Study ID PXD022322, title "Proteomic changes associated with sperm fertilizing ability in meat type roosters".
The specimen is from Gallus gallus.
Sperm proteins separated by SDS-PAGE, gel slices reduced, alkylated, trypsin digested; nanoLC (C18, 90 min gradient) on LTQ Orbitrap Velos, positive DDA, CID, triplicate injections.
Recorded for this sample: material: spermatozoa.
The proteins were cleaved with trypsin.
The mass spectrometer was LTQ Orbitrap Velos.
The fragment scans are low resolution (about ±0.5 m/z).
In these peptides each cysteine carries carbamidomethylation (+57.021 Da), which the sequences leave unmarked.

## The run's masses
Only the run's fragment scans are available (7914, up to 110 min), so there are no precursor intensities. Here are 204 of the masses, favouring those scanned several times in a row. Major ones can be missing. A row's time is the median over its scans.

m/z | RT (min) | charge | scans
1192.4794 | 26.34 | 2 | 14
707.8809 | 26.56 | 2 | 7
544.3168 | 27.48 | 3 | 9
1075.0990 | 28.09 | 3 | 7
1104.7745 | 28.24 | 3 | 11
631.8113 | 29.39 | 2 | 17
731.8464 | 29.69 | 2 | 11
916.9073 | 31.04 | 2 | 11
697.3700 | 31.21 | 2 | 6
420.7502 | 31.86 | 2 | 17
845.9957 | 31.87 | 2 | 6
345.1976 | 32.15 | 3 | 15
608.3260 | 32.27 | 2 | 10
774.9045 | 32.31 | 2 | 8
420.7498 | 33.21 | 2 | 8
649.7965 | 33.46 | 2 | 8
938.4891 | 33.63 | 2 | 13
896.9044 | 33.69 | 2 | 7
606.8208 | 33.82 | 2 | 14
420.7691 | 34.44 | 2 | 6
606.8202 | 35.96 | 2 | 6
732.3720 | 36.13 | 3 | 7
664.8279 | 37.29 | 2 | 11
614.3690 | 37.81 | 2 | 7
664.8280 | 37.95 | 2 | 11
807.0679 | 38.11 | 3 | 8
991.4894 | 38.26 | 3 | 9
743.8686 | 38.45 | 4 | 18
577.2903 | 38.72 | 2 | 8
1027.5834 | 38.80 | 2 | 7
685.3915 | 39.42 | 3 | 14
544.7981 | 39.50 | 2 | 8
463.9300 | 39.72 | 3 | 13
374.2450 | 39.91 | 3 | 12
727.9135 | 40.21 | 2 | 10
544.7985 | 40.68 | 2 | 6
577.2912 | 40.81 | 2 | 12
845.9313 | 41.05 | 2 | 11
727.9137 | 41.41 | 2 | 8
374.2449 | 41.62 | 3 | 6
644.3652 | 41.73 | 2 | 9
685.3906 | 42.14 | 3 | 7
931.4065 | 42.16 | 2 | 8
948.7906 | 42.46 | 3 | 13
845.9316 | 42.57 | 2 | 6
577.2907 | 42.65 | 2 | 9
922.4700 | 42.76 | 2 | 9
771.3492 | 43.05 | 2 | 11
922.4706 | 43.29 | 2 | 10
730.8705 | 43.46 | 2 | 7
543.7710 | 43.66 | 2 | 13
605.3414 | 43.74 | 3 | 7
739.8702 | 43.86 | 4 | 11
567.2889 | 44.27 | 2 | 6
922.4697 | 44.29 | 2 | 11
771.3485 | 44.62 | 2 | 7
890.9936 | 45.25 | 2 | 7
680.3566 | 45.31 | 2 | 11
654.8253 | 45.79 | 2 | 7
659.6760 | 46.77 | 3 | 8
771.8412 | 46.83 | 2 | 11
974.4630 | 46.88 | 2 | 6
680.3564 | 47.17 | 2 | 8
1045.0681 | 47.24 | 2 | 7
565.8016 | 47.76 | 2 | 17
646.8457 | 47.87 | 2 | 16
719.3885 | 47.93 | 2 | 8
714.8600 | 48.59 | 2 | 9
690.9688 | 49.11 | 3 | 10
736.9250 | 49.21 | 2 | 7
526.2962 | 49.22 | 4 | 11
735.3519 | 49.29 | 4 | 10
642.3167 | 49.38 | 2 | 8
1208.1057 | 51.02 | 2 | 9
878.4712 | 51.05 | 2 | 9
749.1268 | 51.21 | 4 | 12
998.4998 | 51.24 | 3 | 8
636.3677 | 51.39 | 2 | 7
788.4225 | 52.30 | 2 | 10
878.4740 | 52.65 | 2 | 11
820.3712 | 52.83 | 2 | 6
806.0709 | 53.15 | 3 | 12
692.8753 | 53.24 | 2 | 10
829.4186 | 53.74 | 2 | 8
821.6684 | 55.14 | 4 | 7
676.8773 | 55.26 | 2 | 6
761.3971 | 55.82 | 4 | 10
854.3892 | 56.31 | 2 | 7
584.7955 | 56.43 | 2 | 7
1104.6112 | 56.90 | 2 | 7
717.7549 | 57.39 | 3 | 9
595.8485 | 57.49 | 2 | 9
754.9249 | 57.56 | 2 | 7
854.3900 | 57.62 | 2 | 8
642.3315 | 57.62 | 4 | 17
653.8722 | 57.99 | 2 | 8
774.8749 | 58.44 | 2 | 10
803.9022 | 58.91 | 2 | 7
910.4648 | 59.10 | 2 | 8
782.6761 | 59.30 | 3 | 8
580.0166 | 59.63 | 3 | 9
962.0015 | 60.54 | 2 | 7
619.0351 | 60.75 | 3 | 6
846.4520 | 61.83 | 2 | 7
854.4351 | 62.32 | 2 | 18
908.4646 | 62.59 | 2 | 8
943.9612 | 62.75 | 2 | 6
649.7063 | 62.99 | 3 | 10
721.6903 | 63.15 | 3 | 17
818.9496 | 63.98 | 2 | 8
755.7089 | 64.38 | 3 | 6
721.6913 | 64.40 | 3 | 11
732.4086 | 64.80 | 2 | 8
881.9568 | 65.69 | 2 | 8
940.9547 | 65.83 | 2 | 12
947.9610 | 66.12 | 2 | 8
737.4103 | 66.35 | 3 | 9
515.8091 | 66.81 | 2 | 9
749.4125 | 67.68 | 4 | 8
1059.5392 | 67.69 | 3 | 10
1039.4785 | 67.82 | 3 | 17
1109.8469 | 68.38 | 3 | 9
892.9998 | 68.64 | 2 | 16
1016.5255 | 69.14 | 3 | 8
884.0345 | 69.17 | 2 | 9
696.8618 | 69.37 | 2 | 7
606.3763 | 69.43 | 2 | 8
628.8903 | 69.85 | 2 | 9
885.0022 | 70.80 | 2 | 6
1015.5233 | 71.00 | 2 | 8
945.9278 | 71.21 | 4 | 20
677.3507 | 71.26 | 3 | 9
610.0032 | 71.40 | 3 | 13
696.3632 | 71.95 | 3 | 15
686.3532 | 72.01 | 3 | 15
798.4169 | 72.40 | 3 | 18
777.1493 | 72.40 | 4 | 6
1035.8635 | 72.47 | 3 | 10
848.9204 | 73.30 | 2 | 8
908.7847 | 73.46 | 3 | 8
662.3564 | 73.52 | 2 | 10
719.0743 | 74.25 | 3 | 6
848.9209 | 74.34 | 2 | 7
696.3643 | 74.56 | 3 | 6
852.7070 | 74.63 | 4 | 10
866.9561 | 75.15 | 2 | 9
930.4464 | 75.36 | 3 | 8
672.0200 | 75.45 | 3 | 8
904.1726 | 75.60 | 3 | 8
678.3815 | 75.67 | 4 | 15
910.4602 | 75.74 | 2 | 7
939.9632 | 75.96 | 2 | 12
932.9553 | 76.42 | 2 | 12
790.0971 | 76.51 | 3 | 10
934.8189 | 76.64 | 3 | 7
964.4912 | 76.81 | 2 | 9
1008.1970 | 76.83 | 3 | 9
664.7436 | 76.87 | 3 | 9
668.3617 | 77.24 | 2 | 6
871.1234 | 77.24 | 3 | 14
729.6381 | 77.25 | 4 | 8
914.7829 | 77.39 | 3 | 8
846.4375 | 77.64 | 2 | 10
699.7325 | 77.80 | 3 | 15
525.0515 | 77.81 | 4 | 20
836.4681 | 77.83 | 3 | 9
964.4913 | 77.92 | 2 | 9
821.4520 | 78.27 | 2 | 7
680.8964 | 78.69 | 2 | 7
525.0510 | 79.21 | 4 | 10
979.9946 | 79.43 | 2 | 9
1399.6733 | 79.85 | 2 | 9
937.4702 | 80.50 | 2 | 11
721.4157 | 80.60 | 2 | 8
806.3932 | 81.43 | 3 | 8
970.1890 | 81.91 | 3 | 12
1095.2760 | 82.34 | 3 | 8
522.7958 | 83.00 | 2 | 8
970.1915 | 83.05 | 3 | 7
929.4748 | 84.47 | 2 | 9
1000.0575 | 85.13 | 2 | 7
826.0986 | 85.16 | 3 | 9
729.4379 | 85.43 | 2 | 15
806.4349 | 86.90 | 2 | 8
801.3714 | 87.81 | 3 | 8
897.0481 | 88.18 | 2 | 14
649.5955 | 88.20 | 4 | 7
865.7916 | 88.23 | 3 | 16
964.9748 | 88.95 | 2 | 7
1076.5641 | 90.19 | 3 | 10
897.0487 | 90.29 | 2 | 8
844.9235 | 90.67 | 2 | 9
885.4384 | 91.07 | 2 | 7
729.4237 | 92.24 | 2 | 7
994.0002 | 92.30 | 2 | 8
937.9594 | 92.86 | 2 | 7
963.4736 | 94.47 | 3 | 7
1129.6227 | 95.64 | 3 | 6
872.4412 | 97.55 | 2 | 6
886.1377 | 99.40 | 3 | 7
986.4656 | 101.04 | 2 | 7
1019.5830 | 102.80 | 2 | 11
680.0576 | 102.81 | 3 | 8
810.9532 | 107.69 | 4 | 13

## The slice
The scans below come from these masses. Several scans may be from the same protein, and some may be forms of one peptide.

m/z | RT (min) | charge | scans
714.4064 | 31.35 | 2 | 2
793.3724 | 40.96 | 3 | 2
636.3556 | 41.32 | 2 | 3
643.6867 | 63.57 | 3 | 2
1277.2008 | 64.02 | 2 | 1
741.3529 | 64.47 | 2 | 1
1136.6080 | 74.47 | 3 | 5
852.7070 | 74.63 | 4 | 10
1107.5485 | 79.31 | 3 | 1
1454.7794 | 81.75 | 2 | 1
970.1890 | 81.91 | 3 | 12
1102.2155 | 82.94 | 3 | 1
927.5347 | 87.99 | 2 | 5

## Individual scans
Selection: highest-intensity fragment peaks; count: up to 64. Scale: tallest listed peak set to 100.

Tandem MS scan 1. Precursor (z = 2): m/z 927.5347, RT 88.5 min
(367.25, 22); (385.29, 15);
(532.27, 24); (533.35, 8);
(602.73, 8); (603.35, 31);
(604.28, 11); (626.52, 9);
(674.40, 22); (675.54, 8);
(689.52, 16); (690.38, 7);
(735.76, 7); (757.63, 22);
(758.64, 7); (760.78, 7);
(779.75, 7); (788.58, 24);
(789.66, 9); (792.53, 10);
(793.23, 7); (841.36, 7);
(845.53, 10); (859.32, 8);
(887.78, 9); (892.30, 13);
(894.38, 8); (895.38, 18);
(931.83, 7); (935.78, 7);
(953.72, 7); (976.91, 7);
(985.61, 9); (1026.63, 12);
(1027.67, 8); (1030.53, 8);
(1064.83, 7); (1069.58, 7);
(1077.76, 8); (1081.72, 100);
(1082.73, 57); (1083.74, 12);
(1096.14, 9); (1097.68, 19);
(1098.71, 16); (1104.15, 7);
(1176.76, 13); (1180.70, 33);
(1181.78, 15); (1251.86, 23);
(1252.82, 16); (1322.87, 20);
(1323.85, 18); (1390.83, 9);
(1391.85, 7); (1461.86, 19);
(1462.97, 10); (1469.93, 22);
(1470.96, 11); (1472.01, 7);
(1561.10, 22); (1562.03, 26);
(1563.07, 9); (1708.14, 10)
Interpretation: [Acetyl]-AASIFAAVPRAPPVAVFK
Probability: 0.99
Also possible: n/a
Source protein: Aspartate aminotransferase, cytoplasmic (GOT1, P00504)
Peak annotations: 367.25: b4-H2O | 385.29: b4 | 532.27: b5 | 533.35: b5 13C | 603.35: b6 | 604.28: b6 13C | 626.52: y12++ | 674.40: b7 | 675.54: b7 13C | 735.76: y14++ | 757.63: y7 | 758.64: y7 13C | 1026.63: b10 | 1027.67: b10 13C | 1064.83: y10-NH3 | 1069.58: a11 | 1081.72: y10 | 1082.73: y10 13C | 1097.68: b11 | 1098.71: b11 13C | 1176.76: b12-H2O | 1180.70: y11 | 1181.78: y11 13C | 1251.86: y12 | 1252.82: y12 13C | 1322.87: y13 | 1323.85: y13 13C | 1390.83: b14 | 1391.85: b14 13C | 1461.86: b15 | 1462.97: b15 13C | 1469.93: y14 | 1470.96: y14 13C | 1561.10: b16 | 1562.03: b16 13C | 1708.14: b17

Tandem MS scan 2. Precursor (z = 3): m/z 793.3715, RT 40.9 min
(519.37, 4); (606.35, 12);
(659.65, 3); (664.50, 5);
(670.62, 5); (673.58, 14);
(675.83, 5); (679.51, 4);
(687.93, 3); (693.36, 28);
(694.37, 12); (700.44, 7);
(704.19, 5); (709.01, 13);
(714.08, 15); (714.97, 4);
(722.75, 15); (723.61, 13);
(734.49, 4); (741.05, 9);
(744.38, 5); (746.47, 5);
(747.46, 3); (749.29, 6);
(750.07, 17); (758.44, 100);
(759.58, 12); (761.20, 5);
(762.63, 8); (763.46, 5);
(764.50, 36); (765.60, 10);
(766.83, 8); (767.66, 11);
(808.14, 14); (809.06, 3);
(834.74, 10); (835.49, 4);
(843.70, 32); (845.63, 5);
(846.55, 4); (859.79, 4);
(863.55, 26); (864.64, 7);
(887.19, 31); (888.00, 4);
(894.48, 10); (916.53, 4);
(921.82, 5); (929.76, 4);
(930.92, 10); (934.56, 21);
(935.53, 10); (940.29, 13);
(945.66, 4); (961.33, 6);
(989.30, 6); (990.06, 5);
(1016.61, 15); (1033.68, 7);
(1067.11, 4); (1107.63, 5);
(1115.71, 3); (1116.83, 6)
Interpretation: SANQVAFDHSGCAVAVASSDGTVK
Probability: 0.99
Also possible: n/a
Source protein: Sperm-associated antigen 16 protein (SPAG16, A0A8V0YB98)
Peak annotations: 519.37: y5 | 606.35: y6 | 673.58: b13++ | 693.36: y7 | 694.37: y7 13C | 700.44: b7-H2O | 714.08: b14-H2O++ | 722.75: b14++ | 741.05: y22+++ | 746.47: y8-H2O | 758.44: b15++ | 764.50: y8 | 765.60: y8 13C | 808.14: b16++ | 843.70: b17++ | 863.55: y9 | 864.64: y9 13C | 887.19: b18++ | 916.53: y10-H2O | 934.56: y10 | 935.53: y10 13C | 940.29: y19++ | 1016.61: b21++ or y11-NH3 | 1033.68: y11 | 1067.11: b22++

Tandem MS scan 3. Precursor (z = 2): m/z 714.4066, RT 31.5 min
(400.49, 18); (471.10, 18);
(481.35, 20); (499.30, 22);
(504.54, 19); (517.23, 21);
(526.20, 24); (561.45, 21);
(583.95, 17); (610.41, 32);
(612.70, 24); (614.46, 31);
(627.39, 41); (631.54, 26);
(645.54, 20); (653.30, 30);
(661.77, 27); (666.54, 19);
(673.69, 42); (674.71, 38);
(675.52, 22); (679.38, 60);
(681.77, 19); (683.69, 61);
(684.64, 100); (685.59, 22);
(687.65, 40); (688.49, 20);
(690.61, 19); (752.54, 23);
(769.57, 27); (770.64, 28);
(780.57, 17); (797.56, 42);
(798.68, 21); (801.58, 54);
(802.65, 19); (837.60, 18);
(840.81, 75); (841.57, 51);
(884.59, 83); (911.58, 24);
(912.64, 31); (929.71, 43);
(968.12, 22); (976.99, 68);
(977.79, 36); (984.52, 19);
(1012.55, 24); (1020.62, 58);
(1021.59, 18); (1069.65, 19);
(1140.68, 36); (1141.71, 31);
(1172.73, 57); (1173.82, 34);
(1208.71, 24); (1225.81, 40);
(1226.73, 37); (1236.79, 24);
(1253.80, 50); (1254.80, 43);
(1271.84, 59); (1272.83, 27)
Interpretation: RVGSVQGLGGTGALR
Probability: 0.99
Also possible: n/a
Source protein: Aspartate aminotransferase, cytoplasmic (GOT1, P00504)
Peak annotations: 481.35: b5-H2O | 499.30: b5 | 610.41: b6-NH3 | 627.39: b6 | 631.54: y7 | 666.54: b7-H2O | 769.57: a8 | 780.57: b8-NH3 | 797.56: b8 | 798.68: b8 13C | 801.58: y9 | 802.65: y9 13C | 837.60: b9-NH3 | 911.58: b10 | 929.71: y10 | 1012.55: b11 | 1069.65: b12 | 1140.68: b13 | 1141.71: b13 13C | 1172.73: y13 | 1173.82: y13 13C | 1236.79: b14-NH3 | 1253.80: b14 | 1254.80: b14 13C | 1271.84: y14 | 1272.83: y14 13C

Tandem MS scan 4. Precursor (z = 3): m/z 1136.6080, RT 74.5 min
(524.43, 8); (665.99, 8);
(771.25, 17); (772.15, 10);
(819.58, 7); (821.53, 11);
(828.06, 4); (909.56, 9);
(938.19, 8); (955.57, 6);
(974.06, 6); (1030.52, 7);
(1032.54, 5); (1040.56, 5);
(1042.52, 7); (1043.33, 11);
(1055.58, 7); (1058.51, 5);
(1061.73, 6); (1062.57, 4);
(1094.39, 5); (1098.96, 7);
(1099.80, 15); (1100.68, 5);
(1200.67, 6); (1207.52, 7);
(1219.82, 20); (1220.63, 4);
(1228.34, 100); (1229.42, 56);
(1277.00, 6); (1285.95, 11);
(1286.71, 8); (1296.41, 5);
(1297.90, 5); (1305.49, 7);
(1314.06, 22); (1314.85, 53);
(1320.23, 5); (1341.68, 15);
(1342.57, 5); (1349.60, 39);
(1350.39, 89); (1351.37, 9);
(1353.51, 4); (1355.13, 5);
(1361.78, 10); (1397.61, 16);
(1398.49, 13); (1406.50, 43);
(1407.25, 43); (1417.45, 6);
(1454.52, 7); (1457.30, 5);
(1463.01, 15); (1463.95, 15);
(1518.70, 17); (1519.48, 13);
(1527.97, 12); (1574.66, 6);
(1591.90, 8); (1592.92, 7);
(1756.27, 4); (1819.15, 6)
Interpretation: KVEQLIAGDGSLNHEYLPILGLPEFRANASR
Probability: 0.90
Also possible: n/a
Source protein: Aspartate aminotransferase, cytoplasmic (GOT1, P00504)
Peak annotations: 524.43: y9++ | 665.99: y12++ | 821.53: y7 | 1098.96: y19++ | 1200.67: y11-NH3 | 1314.06: y24++ | 1349.60: y25++ | 1591.90: b15 | 1592.92: b15 13C

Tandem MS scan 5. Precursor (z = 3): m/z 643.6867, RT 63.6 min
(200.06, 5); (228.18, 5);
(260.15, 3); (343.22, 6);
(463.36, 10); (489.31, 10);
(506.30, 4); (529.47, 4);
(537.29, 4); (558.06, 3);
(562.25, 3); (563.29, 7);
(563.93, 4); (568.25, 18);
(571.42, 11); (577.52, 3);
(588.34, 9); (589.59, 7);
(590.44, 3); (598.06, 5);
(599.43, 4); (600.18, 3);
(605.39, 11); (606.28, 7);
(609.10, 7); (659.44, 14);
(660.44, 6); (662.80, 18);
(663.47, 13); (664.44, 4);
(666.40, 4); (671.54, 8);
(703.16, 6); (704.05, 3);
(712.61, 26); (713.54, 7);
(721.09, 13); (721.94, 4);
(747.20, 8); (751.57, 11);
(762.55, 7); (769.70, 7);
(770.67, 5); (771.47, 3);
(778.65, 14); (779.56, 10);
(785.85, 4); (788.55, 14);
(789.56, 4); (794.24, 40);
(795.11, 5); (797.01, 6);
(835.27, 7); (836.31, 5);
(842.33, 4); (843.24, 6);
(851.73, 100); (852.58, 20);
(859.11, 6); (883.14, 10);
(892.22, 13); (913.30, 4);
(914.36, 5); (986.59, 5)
Interpretation: NLDYVAKSIHEAVTKIQ
Probability: 0.99
Also possible: n/a
Source protein: Aspartate aminotransferase, cytoplasmic (GOT1, P00504)
Peak annotations: 228.18: b2 | 260.15: y2 | 343.22: b3 | 463.36: y8++ | 489.31: y4 | 506.30: b4 | 568.25: y15+++ | 571.42: b10++ or y5-NH3 | 588.34: y5 | 605.39: b5 | 659.44: y6 | 660.44: y6 13C | 671.54: b12++ | 712.61: y13++ | 721.09: b13++ | 788.55: y7 | 789.56: y7 13C | 794.24: y14++ | 851.73: y15++ | 883.14: b16-H2O++ | 892.22: b16++

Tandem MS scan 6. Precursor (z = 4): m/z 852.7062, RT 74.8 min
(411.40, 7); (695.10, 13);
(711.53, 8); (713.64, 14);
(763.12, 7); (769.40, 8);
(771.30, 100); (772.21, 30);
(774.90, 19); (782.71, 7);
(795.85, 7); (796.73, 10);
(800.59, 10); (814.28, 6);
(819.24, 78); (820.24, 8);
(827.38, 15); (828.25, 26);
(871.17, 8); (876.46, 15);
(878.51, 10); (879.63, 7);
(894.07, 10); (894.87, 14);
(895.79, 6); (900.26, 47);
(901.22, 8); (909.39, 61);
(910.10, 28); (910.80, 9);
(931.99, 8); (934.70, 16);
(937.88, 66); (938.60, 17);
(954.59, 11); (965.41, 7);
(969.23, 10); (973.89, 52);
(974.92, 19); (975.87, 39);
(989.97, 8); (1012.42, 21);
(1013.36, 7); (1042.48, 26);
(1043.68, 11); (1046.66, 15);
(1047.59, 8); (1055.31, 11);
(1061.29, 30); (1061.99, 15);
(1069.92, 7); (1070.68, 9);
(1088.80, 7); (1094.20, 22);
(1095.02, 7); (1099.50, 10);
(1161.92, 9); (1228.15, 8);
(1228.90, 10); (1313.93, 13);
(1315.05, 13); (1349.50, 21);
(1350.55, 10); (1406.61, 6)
Interpretation: KVEQLIAGDGSLNHEYLPILGLPEFRANASR
Probability: 0.99
Also possible: n/a
Source protein: Aspartate aminotransferase, cytoplasmic (GOT1, P00504)
Peak annotations: 695.10: y18+++ | 711.53: b6 | 782.71: b7 | 796.73: b15++ | 819.24: y22+++ or y15-NH3++ | 827.38: y15++ | 876.46: y24+++ | 900.26: y25+++ or y16-H2O++ | 909.39: y16++ | 934.70: b17++ | 937.88: y26+++ | 954.59: b9 | 973.89: y17++ | 1042.48: y18++ | 1061.29: y29+++ | 1094.20: y30+++ | 1099.50: y19++ | 1313.93: y24++ | 1349.50: y25++

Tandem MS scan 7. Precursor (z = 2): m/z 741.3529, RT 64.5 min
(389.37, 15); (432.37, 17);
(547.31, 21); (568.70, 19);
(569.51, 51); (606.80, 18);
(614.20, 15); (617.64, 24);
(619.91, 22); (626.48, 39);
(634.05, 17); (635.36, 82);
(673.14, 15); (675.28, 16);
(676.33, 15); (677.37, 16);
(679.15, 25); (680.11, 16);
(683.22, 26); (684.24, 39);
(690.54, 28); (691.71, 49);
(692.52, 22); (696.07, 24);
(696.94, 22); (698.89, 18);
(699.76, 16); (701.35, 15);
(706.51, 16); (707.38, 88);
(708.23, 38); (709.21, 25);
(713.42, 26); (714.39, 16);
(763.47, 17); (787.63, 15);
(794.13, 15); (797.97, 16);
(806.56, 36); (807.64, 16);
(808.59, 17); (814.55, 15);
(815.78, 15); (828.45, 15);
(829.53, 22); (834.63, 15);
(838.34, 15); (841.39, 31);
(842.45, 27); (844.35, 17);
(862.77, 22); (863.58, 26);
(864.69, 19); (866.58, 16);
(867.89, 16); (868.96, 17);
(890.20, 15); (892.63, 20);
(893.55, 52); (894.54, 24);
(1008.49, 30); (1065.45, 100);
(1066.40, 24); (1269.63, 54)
Interpretation: VLGFGDSVCDSLGR
Probability: 0.99
Also possible: n/a
Source protein: Acrosin-binding protein (ACRBP, A0A8V0ZRI2)
Peak annotations: 389.37: a4 | 432.37: y4 | 547.31: y5 | 606.80: y11++ | 635.36: y12++ | 691.71: y13++ | 707.38: y6 | 708.23: y6 13C | 806.56: y7 | 807.64: y7 13C | 893.55: y8 | 894.54: y8 13C | 1008.49: y9 | 1065.45: y10 | 1066.40: y10 13C | 1269.63: y12

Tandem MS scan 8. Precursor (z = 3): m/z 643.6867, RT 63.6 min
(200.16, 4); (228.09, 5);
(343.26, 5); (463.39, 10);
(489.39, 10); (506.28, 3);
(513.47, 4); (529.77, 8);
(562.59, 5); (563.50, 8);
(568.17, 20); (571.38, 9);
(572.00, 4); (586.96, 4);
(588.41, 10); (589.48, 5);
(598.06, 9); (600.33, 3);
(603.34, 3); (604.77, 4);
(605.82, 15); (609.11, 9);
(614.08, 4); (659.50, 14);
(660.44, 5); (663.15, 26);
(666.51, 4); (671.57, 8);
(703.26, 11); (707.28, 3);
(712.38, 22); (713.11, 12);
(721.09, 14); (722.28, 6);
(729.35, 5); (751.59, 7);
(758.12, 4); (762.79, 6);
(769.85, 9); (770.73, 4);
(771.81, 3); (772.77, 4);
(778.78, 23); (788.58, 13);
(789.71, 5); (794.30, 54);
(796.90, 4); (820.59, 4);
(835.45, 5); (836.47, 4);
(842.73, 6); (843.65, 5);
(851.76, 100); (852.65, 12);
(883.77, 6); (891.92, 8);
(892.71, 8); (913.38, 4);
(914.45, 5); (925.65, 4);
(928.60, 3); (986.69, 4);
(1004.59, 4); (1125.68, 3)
The same precursor as scan 5 and at about the same time. Recurring here: that scan's y4, y5, y6, y7, y8++, y14++, y15++ and y15+++.
Interpretation: NLDYVAKSIHEAVTKIQ
Probability: 0.99
Also possible: n/a
Source protein: Aspartate aminotransferase, cytoplasmic (GOT1, P00504)
Peak annotations: 200.16: a2 | 343.26: b3 | 463.39: y8++ | 489.39: y4 | 506.28: b4 | 529.77: y14+++ | 563.50: y10++ | 568.17: y15+++ | 571.38: b10++ or y5-NH3 | 588.41: y5 | 605.82: y16+++ | 659.50: y6 | 660.44: y6 13C | 663.15: y12++ | 671.57: b12++ | 721.09: b13++ | 788.58: y7 | 789.71: y7 13C | 794.30: y14++ | 835.45: b15++ | 851.76: y15++ | 925.65: y8 | 1004.59: b9 | 1125.68: y10

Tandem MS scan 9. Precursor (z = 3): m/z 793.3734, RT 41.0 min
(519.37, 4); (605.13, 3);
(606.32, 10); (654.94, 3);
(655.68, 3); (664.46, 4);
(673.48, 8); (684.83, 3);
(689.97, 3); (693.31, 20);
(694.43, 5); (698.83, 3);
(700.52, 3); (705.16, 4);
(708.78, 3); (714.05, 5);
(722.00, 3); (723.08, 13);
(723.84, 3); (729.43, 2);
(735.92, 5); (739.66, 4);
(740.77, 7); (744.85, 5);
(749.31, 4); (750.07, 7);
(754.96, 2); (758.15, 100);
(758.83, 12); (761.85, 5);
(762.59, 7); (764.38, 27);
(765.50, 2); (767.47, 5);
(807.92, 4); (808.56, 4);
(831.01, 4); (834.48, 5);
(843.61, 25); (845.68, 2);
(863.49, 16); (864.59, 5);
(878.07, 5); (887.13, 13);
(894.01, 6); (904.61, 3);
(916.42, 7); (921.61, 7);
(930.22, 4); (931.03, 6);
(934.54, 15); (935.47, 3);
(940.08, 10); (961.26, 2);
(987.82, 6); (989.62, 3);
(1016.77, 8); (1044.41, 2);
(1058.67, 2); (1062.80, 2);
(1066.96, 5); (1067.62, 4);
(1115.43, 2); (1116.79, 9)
The same precursor as scan 2 and at about the same time. Recurring here: that scan's b18++, y5, y6, y7, y8, y9, y10 and y19++.
Interpretation: SANQVAFDHSGCAVAVASSDGTVK
Probability: 0.99
Also possible: n/a
Source protein: Sperm-associated antigen 16 protein (SPAG16, A0A8V0YB98)
Peak annotations: 519.37: y5 | 606.32: y6 | 693.31: y7 | 694.43: y7 13C | 723.08: b14++ | 758.15: b15++ | 764.38: y8 | 765.50: y8 13C | 807.92: b16++ | 843.61: b17++ | 863.49: y9 | 864.59: y9 13C | 887.13: b18++ | 934.54: y10 | 935.47: y10 13C | 940.08: y19++ | 1116.79: b23++

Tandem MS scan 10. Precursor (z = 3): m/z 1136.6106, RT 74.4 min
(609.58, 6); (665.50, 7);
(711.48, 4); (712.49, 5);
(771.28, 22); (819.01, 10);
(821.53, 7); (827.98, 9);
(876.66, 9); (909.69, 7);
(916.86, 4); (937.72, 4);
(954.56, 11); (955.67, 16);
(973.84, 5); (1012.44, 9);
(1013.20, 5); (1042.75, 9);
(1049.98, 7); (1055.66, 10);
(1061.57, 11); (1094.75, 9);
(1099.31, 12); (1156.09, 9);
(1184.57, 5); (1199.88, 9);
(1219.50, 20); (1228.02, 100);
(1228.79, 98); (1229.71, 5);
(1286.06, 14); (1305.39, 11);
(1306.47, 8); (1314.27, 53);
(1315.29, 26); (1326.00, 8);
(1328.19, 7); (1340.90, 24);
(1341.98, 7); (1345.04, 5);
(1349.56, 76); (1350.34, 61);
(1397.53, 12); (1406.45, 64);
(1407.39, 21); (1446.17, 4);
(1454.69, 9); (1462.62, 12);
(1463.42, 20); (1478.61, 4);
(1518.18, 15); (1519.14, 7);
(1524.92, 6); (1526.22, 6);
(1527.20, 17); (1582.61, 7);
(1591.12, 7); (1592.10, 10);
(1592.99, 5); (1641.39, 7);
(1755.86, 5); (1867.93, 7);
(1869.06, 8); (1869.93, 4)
The same neutral mass as scan 6, at another charge and at about the same time. The peaks in common include scan 6's b6, b9, y19++ and y25++.
Interpretation: KVEQLIAGDGSLNHEYLPILGLPEFRANASR
Probability: 0.99
Also possible: n/a
Source protein: Aspartate aminotransferase, cytoplasmic (GOT1, P00504)
Peak annotations: 609.58: y11++ | 711.48: b6 | 954.56: b9 | 1099.31: y19++ | 1156.09: y20++ | 1228.02: y22++ | 1349.56: y25++ | 1462.62: y27++ or b14 | 1526.22: y28++ | 1591.12: y29++ | 1867.93: b17 | 1869.06: b17 13C

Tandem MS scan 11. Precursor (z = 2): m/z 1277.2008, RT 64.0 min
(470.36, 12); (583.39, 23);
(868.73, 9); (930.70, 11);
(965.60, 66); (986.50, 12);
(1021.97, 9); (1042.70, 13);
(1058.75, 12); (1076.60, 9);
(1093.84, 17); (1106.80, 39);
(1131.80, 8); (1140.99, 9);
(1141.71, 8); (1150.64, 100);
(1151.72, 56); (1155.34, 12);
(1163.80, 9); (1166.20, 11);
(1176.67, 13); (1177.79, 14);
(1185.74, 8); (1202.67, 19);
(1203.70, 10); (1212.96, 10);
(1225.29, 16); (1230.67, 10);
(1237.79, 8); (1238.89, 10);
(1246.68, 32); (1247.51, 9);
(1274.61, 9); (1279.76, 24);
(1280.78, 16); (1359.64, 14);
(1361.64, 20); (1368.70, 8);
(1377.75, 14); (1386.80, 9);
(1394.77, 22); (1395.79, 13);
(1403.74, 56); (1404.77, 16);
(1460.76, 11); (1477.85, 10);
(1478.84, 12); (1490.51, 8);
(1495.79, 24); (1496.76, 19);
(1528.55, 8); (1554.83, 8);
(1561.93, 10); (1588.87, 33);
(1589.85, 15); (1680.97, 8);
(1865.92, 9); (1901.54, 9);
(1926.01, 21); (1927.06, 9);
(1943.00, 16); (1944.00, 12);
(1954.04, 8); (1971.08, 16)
Interpretation: KVNLGVGAYRTDEGQPWVLPVVR
Probability: 0.99
Also possible: n/a
Source protein: Aspartate aminotransferase, cytoplasmic (GOT1, P00504)
Peak annotations: 470.36: y4 | 583.39: y5 | 965.60: y8 | 1042.70: b19++ | 1058.75: b10 | 1076.60: y9-NH3 | 1106.80: y20++ | 1141.71: b11-H2O | 1150.64: y10 | 1151.72: y10 13C | 1163.80: y21++ | 1246.68: a12 | 1274.61: b12 | 1279.76: y11 | 1280.78: y11 13C | 1377.75: y12-NH3 | 1386.80: b13-NH3 | 1394.77: y12 | 1395.79: y12 13C | 1403.74: b13 | 1404.77: b13 13C | 1460.76: b14 | 1477.85: y13-H2O | 1478.84: y13-NH3 | 1495.79: y13 | 1496.76: y13 13C | 1588.87: b15 | 1589.85: b15 13C | 1926.01: y17-NH3 | 1927.06: y17-NH3 13C | 1943.00: y17 | 1944.00: y17 13C | 1954.04: b18-NH3 | 1971.08: b18

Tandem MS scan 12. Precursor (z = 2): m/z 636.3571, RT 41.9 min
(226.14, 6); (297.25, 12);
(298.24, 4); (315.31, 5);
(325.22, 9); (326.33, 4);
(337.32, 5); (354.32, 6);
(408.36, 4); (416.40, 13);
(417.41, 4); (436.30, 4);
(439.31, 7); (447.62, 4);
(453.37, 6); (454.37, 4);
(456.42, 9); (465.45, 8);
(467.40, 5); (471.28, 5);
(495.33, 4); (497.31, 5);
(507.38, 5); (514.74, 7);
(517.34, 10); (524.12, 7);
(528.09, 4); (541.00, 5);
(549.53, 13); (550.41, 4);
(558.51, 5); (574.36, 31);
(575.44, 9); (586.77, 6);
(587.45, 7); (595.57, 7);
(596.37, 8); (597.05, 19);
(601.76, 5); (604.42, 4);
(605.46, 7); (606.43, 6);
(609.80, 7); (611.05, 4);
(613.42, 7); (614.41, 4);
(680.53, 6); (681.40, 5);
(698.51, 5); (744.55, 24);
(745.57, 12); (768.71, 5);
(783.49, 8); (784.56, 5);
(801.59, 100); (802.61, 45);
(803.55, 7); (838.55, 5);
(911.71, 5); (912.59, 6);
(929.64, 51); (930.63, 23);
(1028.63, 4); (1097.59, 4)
Relative to scan 3, this peptide measures about 156.10 Da lighter. Recurring here: scan 3's y9 and y10. Moved by the same mass: that scan's b6 to 471.28 (b5 here).
Interpretation: VGSVQGLGGTGALR
Probability: 0.99
Also possible: n/a
Source protein: Aspartate aminotransferase, cytoplasmic (GOT1, P00504)
Peak annotations: 226.14: b3-H2O | 315.31: a4 | 325.22: b4-H2O | 416.40: y4 | 417.41: y4 13C | 453.37: b5-H2O | 456.42: y10-H2O++ | 465.45: y10++ | 471.28: b5 | 517.34: y5 | 549.53: y12-H2O++ | 558.51: y12++ | 574.36: y6 | 575.44: y6 13C | 680.53: b8-H2O | 698.51: b8 | 744.55: y8 | 745.57: y8 13C | 783.49: y9-H2O | 801.59: y9 | 802.61: y9 13C | 838.55: b10-H2O | 911.71: y10-H2O | 912.59: y10-NH3 | 929.64: y10 | 930.63: y10 13C | 1028.63: y11

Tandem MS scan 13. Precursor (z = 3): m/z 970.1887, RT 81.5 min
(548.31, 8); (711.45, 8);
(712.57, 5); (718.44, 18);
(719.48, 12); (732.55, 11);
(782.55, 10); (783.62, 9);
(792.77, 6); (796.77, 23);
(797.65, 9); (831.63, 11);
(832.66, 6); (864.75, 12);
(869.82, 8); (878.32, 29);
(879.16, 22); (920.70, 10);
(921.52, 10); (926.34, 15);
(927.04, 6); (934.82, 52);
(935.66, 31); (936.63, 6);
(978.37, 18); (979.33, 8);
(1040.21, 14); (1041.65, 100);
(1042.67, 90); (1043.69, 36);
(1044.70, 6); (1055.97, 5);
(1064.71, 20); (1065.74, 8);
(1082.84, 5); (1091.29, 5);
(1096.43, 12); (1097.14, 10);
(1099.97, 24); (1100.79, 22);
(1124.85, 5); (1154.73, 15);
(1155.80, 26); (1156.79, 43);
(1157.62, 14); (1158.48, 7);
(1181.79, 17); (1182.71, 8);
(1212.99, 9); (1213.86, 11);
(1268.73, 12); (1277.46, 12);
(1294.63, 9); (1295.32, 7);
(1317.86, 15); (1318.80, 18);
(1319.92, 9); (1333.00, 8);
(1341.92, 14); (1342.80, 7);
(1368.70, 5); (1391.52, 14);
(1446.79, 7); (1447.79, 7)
Compared with scan 6, the neutral mass is about 499.25 Da lighter. The peaks in common include that scan's b6, b7, b15++ and b17++. Shifted by that mass, divided by the ion's charge: that scan's y18++ to 792.77 (y13++ here), y25++ to 1099.97 (y20++ here).
Interpretation: KVEQLIAGDGSLNHEYLPILGLPEFR
Probability: 0.99
Also possible: n/a
Source protein: Aspartate aminotransferase, cytoplasmic (GOT1, P00504)
Peak annotations: 548.31: y4 | 711.45: b6 | 718.44: y6 | 782.55: b7 | 792.77: y13++ | 796.77: b15++ | 831.63: y7 | 832.66: y7 13C | 878.32: b16++ | 934.82: b17++ | 978.37: y17++ | 1041.65: y9 | 1096.43: b20++ | 1099.97: y20++ | 1124.85: b21++ | 1154.73: y10 | 1212.99: y22++ | 1294.63: b24++ | 1317.86: y11 | 1446.79: y12 | 1447.79: y12 13C

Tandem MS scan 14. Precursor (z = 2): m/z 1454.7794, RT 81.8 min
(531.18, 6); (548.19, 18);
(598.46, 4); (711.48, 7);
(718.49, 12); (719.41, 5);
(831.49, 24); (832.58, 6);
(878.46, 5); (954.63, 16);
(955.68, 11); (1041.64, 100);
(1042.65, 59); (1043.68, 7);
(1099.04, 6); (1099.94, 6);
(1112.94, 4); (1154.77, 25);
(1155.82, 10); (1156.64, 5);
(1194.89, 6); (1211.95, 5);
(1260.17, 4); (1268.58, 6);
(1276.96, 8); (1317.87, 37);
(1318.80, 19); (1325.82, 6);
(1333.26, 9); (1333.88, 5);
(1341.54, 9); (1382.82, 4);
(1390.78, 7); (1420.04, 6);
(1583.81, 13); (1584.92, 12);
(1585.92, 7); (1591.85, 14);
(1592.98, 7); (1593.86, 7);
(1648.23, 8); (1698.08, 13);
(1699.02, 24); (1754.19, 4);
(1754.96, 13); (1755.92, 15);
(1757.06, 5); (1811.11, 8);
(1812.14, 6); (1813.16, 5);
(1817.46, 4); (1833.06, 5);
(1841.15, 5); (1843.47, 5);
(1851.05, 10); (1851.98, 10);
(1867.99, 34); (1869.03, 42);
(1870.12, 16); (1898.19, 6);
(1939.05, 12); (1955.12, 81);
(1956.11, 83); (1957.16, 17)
The same neutral mass as scan 13, at another charge and at about the same time. The peaks in common include that scan's b6, y4, y6, y7, y9, y10 and y11.
Interpretation: KVEQLIAGDGSLNHEYLPILGLPEFR
Probability: 0.99
Also possible: n/a
Source protein: Aspartate aminotransferase, cytoplasmic (GOT1, P00504)
Peak annotations: 548.19: y4 | 598.46: b5 | 711.48: b6 | 718.49: y6 | 719.41: y6 13C | 831.49: y7 | 832.58: y7 13C | 954.63: b9 | 955.68: b9 13C | 1041.64: y9 | 1042.65: y9 13C | 1154.77: y10 | 1155.82: y10 13C | 1276.96: y23++ | 1317.87: y11 | 1318.80: y11 13C | 1325.82: b13 | 1341.54: y24++ | 1390.78: y25++ | 1583.81: y13 | 1584.92: y13 13C | 1591.85: b15 | 1592.98: b15 13C | 1698.08: y14 | 1754.96: b16 | 1755.92: b16 13C | 1811.11: y15 | 1812.14: y15 13C | 1851.05: b17-NH3 | 1851.98: b17-NH3 13C | 1867.99: b17 | 1869.03: b17 13C | 1898.19: y16 | 1955.12: y17 | 1956.11: y17 13C

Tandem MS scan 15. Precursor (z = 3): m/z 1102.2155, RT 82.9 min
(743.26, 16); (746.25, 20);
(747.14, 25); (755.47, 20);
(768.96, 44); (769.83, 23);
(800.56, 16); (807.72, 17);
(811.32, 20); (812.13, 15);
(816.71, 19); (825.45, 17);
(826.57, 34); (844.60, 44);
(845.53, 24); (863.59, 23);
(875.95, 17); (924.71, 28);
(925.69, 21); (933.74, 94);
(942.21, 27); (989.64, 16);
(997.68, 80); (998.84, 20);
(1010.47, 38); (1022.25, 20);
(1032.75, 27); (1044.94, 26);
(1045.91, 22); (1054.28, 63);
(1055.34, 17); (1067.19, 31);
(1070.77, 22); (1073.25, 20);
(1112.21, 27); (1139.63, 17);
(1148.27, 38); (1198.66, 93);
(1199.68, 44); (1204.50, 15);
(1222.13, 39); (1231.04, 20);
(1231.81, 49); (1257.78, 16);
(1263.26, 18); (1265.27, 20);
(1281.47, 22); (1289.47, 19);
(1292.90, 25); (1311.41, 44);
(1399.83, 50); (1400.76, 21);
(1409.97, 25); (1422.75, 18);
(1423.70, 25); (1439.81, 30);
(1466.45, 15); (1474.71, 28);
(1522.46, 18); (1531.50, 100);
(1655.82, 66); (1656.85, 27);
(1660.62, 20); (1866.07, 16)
Interpretation: SRLESLGTPGTWNHITDQIGMFSFTGLNPK
Probability: 0.99
Also possible: n/a
Source protein: Aspartate aminotransferase, cytoplasmic (GOT1, P00504)
Peak annotations: 768.96: b14++ | 825.45: b15++ | 826.57: b8-H2O | 844.60: b8 | 845.53: b8 13C | 863.59: y8 | 875.95: b16++ or y16-H2O++ | 924.71: b17-H2O++ or b9-NH3 | 933.74: b17++ | 997.68: b18++ | 1010.47: y9 or y18++ | 1054.28: b19++ | 1148.27: b21++ | 1198.66: y11 | 1199.68: y11 13C | 1231.04: y22++ | 1265.27: b23++ | 1399.83: b13 | 1400.76: b13 13C | 1422.75: y13-NH3 | 1439.81: y13 | 1474.71: y27++ or b27++ | 1522.46: b28-H2O++ or y28-H2O++ | 1531.50: y28++ or b28++ | 1655.82: y15 | 1656.85: y15 13C | 1866.07: b17

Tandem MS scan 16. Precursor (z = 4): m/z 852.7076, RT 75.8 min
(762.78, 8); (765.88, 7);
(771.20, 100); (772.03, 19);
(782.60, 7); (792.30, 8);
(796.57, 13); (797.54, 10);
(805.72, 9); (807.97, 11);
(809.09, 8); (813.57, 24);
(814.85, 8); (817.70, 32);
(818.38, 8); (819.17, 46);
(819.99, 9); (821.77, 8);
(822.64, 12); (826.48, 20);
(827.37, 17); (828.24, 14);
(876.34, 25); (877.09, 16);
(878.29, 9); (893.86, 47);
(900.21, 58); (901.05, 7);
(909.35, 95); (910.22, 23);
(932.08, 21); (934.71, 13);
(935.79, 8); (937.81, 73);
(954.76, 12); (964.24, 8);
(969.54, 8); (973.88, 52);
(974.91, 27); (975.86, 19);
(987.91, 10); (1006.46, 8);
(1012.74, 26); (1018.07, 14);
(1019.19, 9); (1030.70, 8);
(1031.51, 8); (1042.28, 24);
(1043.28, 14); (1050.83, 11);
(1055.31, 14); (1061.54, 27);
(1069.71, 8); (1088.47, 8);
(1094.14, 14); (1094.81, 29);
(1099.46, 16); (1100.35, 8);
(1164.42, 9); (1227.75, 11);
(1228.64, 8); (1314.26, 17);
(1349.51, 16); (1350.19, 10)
Same precursor as scan 6. Shared peaks include scan 6's b7, b15++, b17++, y16++, y17++, y18++, y25++ and y26+++.
Interpretation: KVEQLIAGDGSLNHEYLPILGLPEFRANASR
Probability: 0.99
Also possible: n/a
Source protein: Aspartate aminotransferase, cytoplasmic (GOT1, P00504)
Peak annotations: 771.20: y14++ or y20+++ | 782.60: b7 | 796.57: b15++ | 900.21: y25+++ or y16-H2O++ | 909.35: y16++ | 934.71: b17++ | 937.81: y26+++ | 973.88: y17++ | 1042.28: y18++ | 1227.75: y22++ | 1349.51: y25++

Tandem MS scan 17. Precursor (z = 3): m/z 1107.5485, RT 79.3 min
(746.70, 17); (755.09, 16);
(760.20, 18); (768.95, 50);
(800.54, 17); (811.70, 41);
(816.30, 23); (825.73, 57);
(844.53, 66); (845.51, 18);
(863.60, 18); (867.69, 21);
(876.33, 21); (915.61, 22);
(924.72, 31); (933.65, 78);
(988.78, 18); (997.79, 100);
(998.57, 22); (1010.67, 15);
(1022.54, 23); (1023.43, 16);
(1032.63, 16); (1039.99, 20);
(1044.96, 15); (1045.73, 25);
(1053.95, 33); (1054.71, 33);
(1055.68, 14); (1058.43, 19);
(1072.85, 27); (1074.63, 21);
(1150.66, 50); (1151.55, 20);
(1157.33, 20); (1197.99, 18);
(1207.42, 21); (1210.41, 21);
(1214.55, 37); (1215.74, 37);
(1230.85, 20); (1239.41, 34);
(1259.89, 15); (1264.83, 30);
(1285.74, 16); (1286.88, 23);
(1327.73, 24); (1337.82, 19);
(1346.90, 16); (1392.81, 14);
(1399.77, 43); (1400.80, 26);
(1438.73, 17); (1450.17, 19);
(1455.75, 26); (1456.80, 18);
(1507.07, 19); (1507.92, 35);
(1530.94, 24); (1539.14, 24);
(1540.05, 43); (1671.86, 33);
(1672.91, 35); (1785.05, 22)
Against scan 15, the neutral mass is about 16.00 Da heavier. Recurring here: that scan's b8, b13, b14++, b15++, b17++, b18++, b19++ and y8. Shifted by that mass, divided by the ion's charge: scan 15's y11 to 1214.55, y13 to 1455.75, y15 to 1671.86, y22++ to 1239.41.
Interpretation: SRLESLGTPGTWNHITDQIGM[Oxidation]FSFTGLNPK
Probability: 0.99
Also possible: n/a
Source protein: Aspartate aminotransferase, cytoplasmic (GOT1, P00504)
Peak annotations: 768.95: b14++ | 825.73: b15++ | 844.53: b8 | 863.60: y8 | 876.33: b16++ | 924.72: b17-H2O++ | 933.65: b17++ | 997.79: b18++ | 1010.67: y9 | 1053.95: b19++ | 1214.55: y11 | 1239.41: y22++ | 1285.74: b12 | 1327.73: y12 | 1337.82: b24-H2O++ | 1346.90: b24++ | 1399.77: b13 | 1400.80: b13 13C | 1438.73: y13-NH3 | 1455.75: y13 | 1456.80: y13 13C | 1539.14: b28++ or y28++ | 1671.86: y15 | 1672.91: y15 13C | 1785.05: y16

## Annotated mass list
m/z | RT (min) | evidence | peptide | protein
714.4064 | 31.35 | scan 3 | RVGSVQGLGGTGALR | GOT1
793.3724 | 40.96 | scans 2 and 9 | SANQVAFDHSGCAVAVASSDGTVK | SPAG16
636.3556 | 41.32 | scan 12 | VGSVQGLGGTGALR | GOT1
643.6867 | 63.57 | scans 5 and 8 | NLDYVAKSIHEAVTKIQ | GOT1
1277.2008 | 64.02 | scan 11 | KVNLGVGAYRTDEGQPWVLPVVR | GOT1
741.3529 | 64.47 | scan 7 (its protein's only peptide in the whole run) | VLGFGDSVCDSLGR | ACRBP (rests on one peptide)
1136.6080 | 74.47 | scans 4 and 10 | KVEQLIAGDGSLNHEYLPILGLPEFRANASR | GOT1
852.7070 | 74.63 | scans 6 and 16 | KVEQLIAGDGSLNHEYLPILGLPEFRANASR | GOT1
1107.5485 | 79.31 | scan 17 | SRLESLGTPGTWNHITDQIGM[Oxidation]FSFTGLNPK | GOT1
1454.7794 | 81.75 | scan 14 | KVEQLIAGDGSLNHEYLPILGLPEFR | GOT1
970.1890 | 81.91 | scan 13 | KVEQLIAGDGSLNHEYLPILGLPEFR | GOT1
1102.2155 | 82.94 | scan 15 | SRLESLGTPGTWNHITDQIGMFSFTGLNPK | GOT1
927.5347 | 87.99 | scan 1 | [Acetyl]-AASIFAAVPRAPPVAVFK | GOT1

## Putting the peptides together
- Scans 1, 3, 4, 5, 6, 8, 10, 11, 12, 13, 14, 15, 16 and 17: 8 peptides of Aspartate aminotransferase, cytoplasmic (GOT1, P00504). These scans cover residues 2-19, 32-85, 99-113, 339-368 and 396-412 of its 412 residues.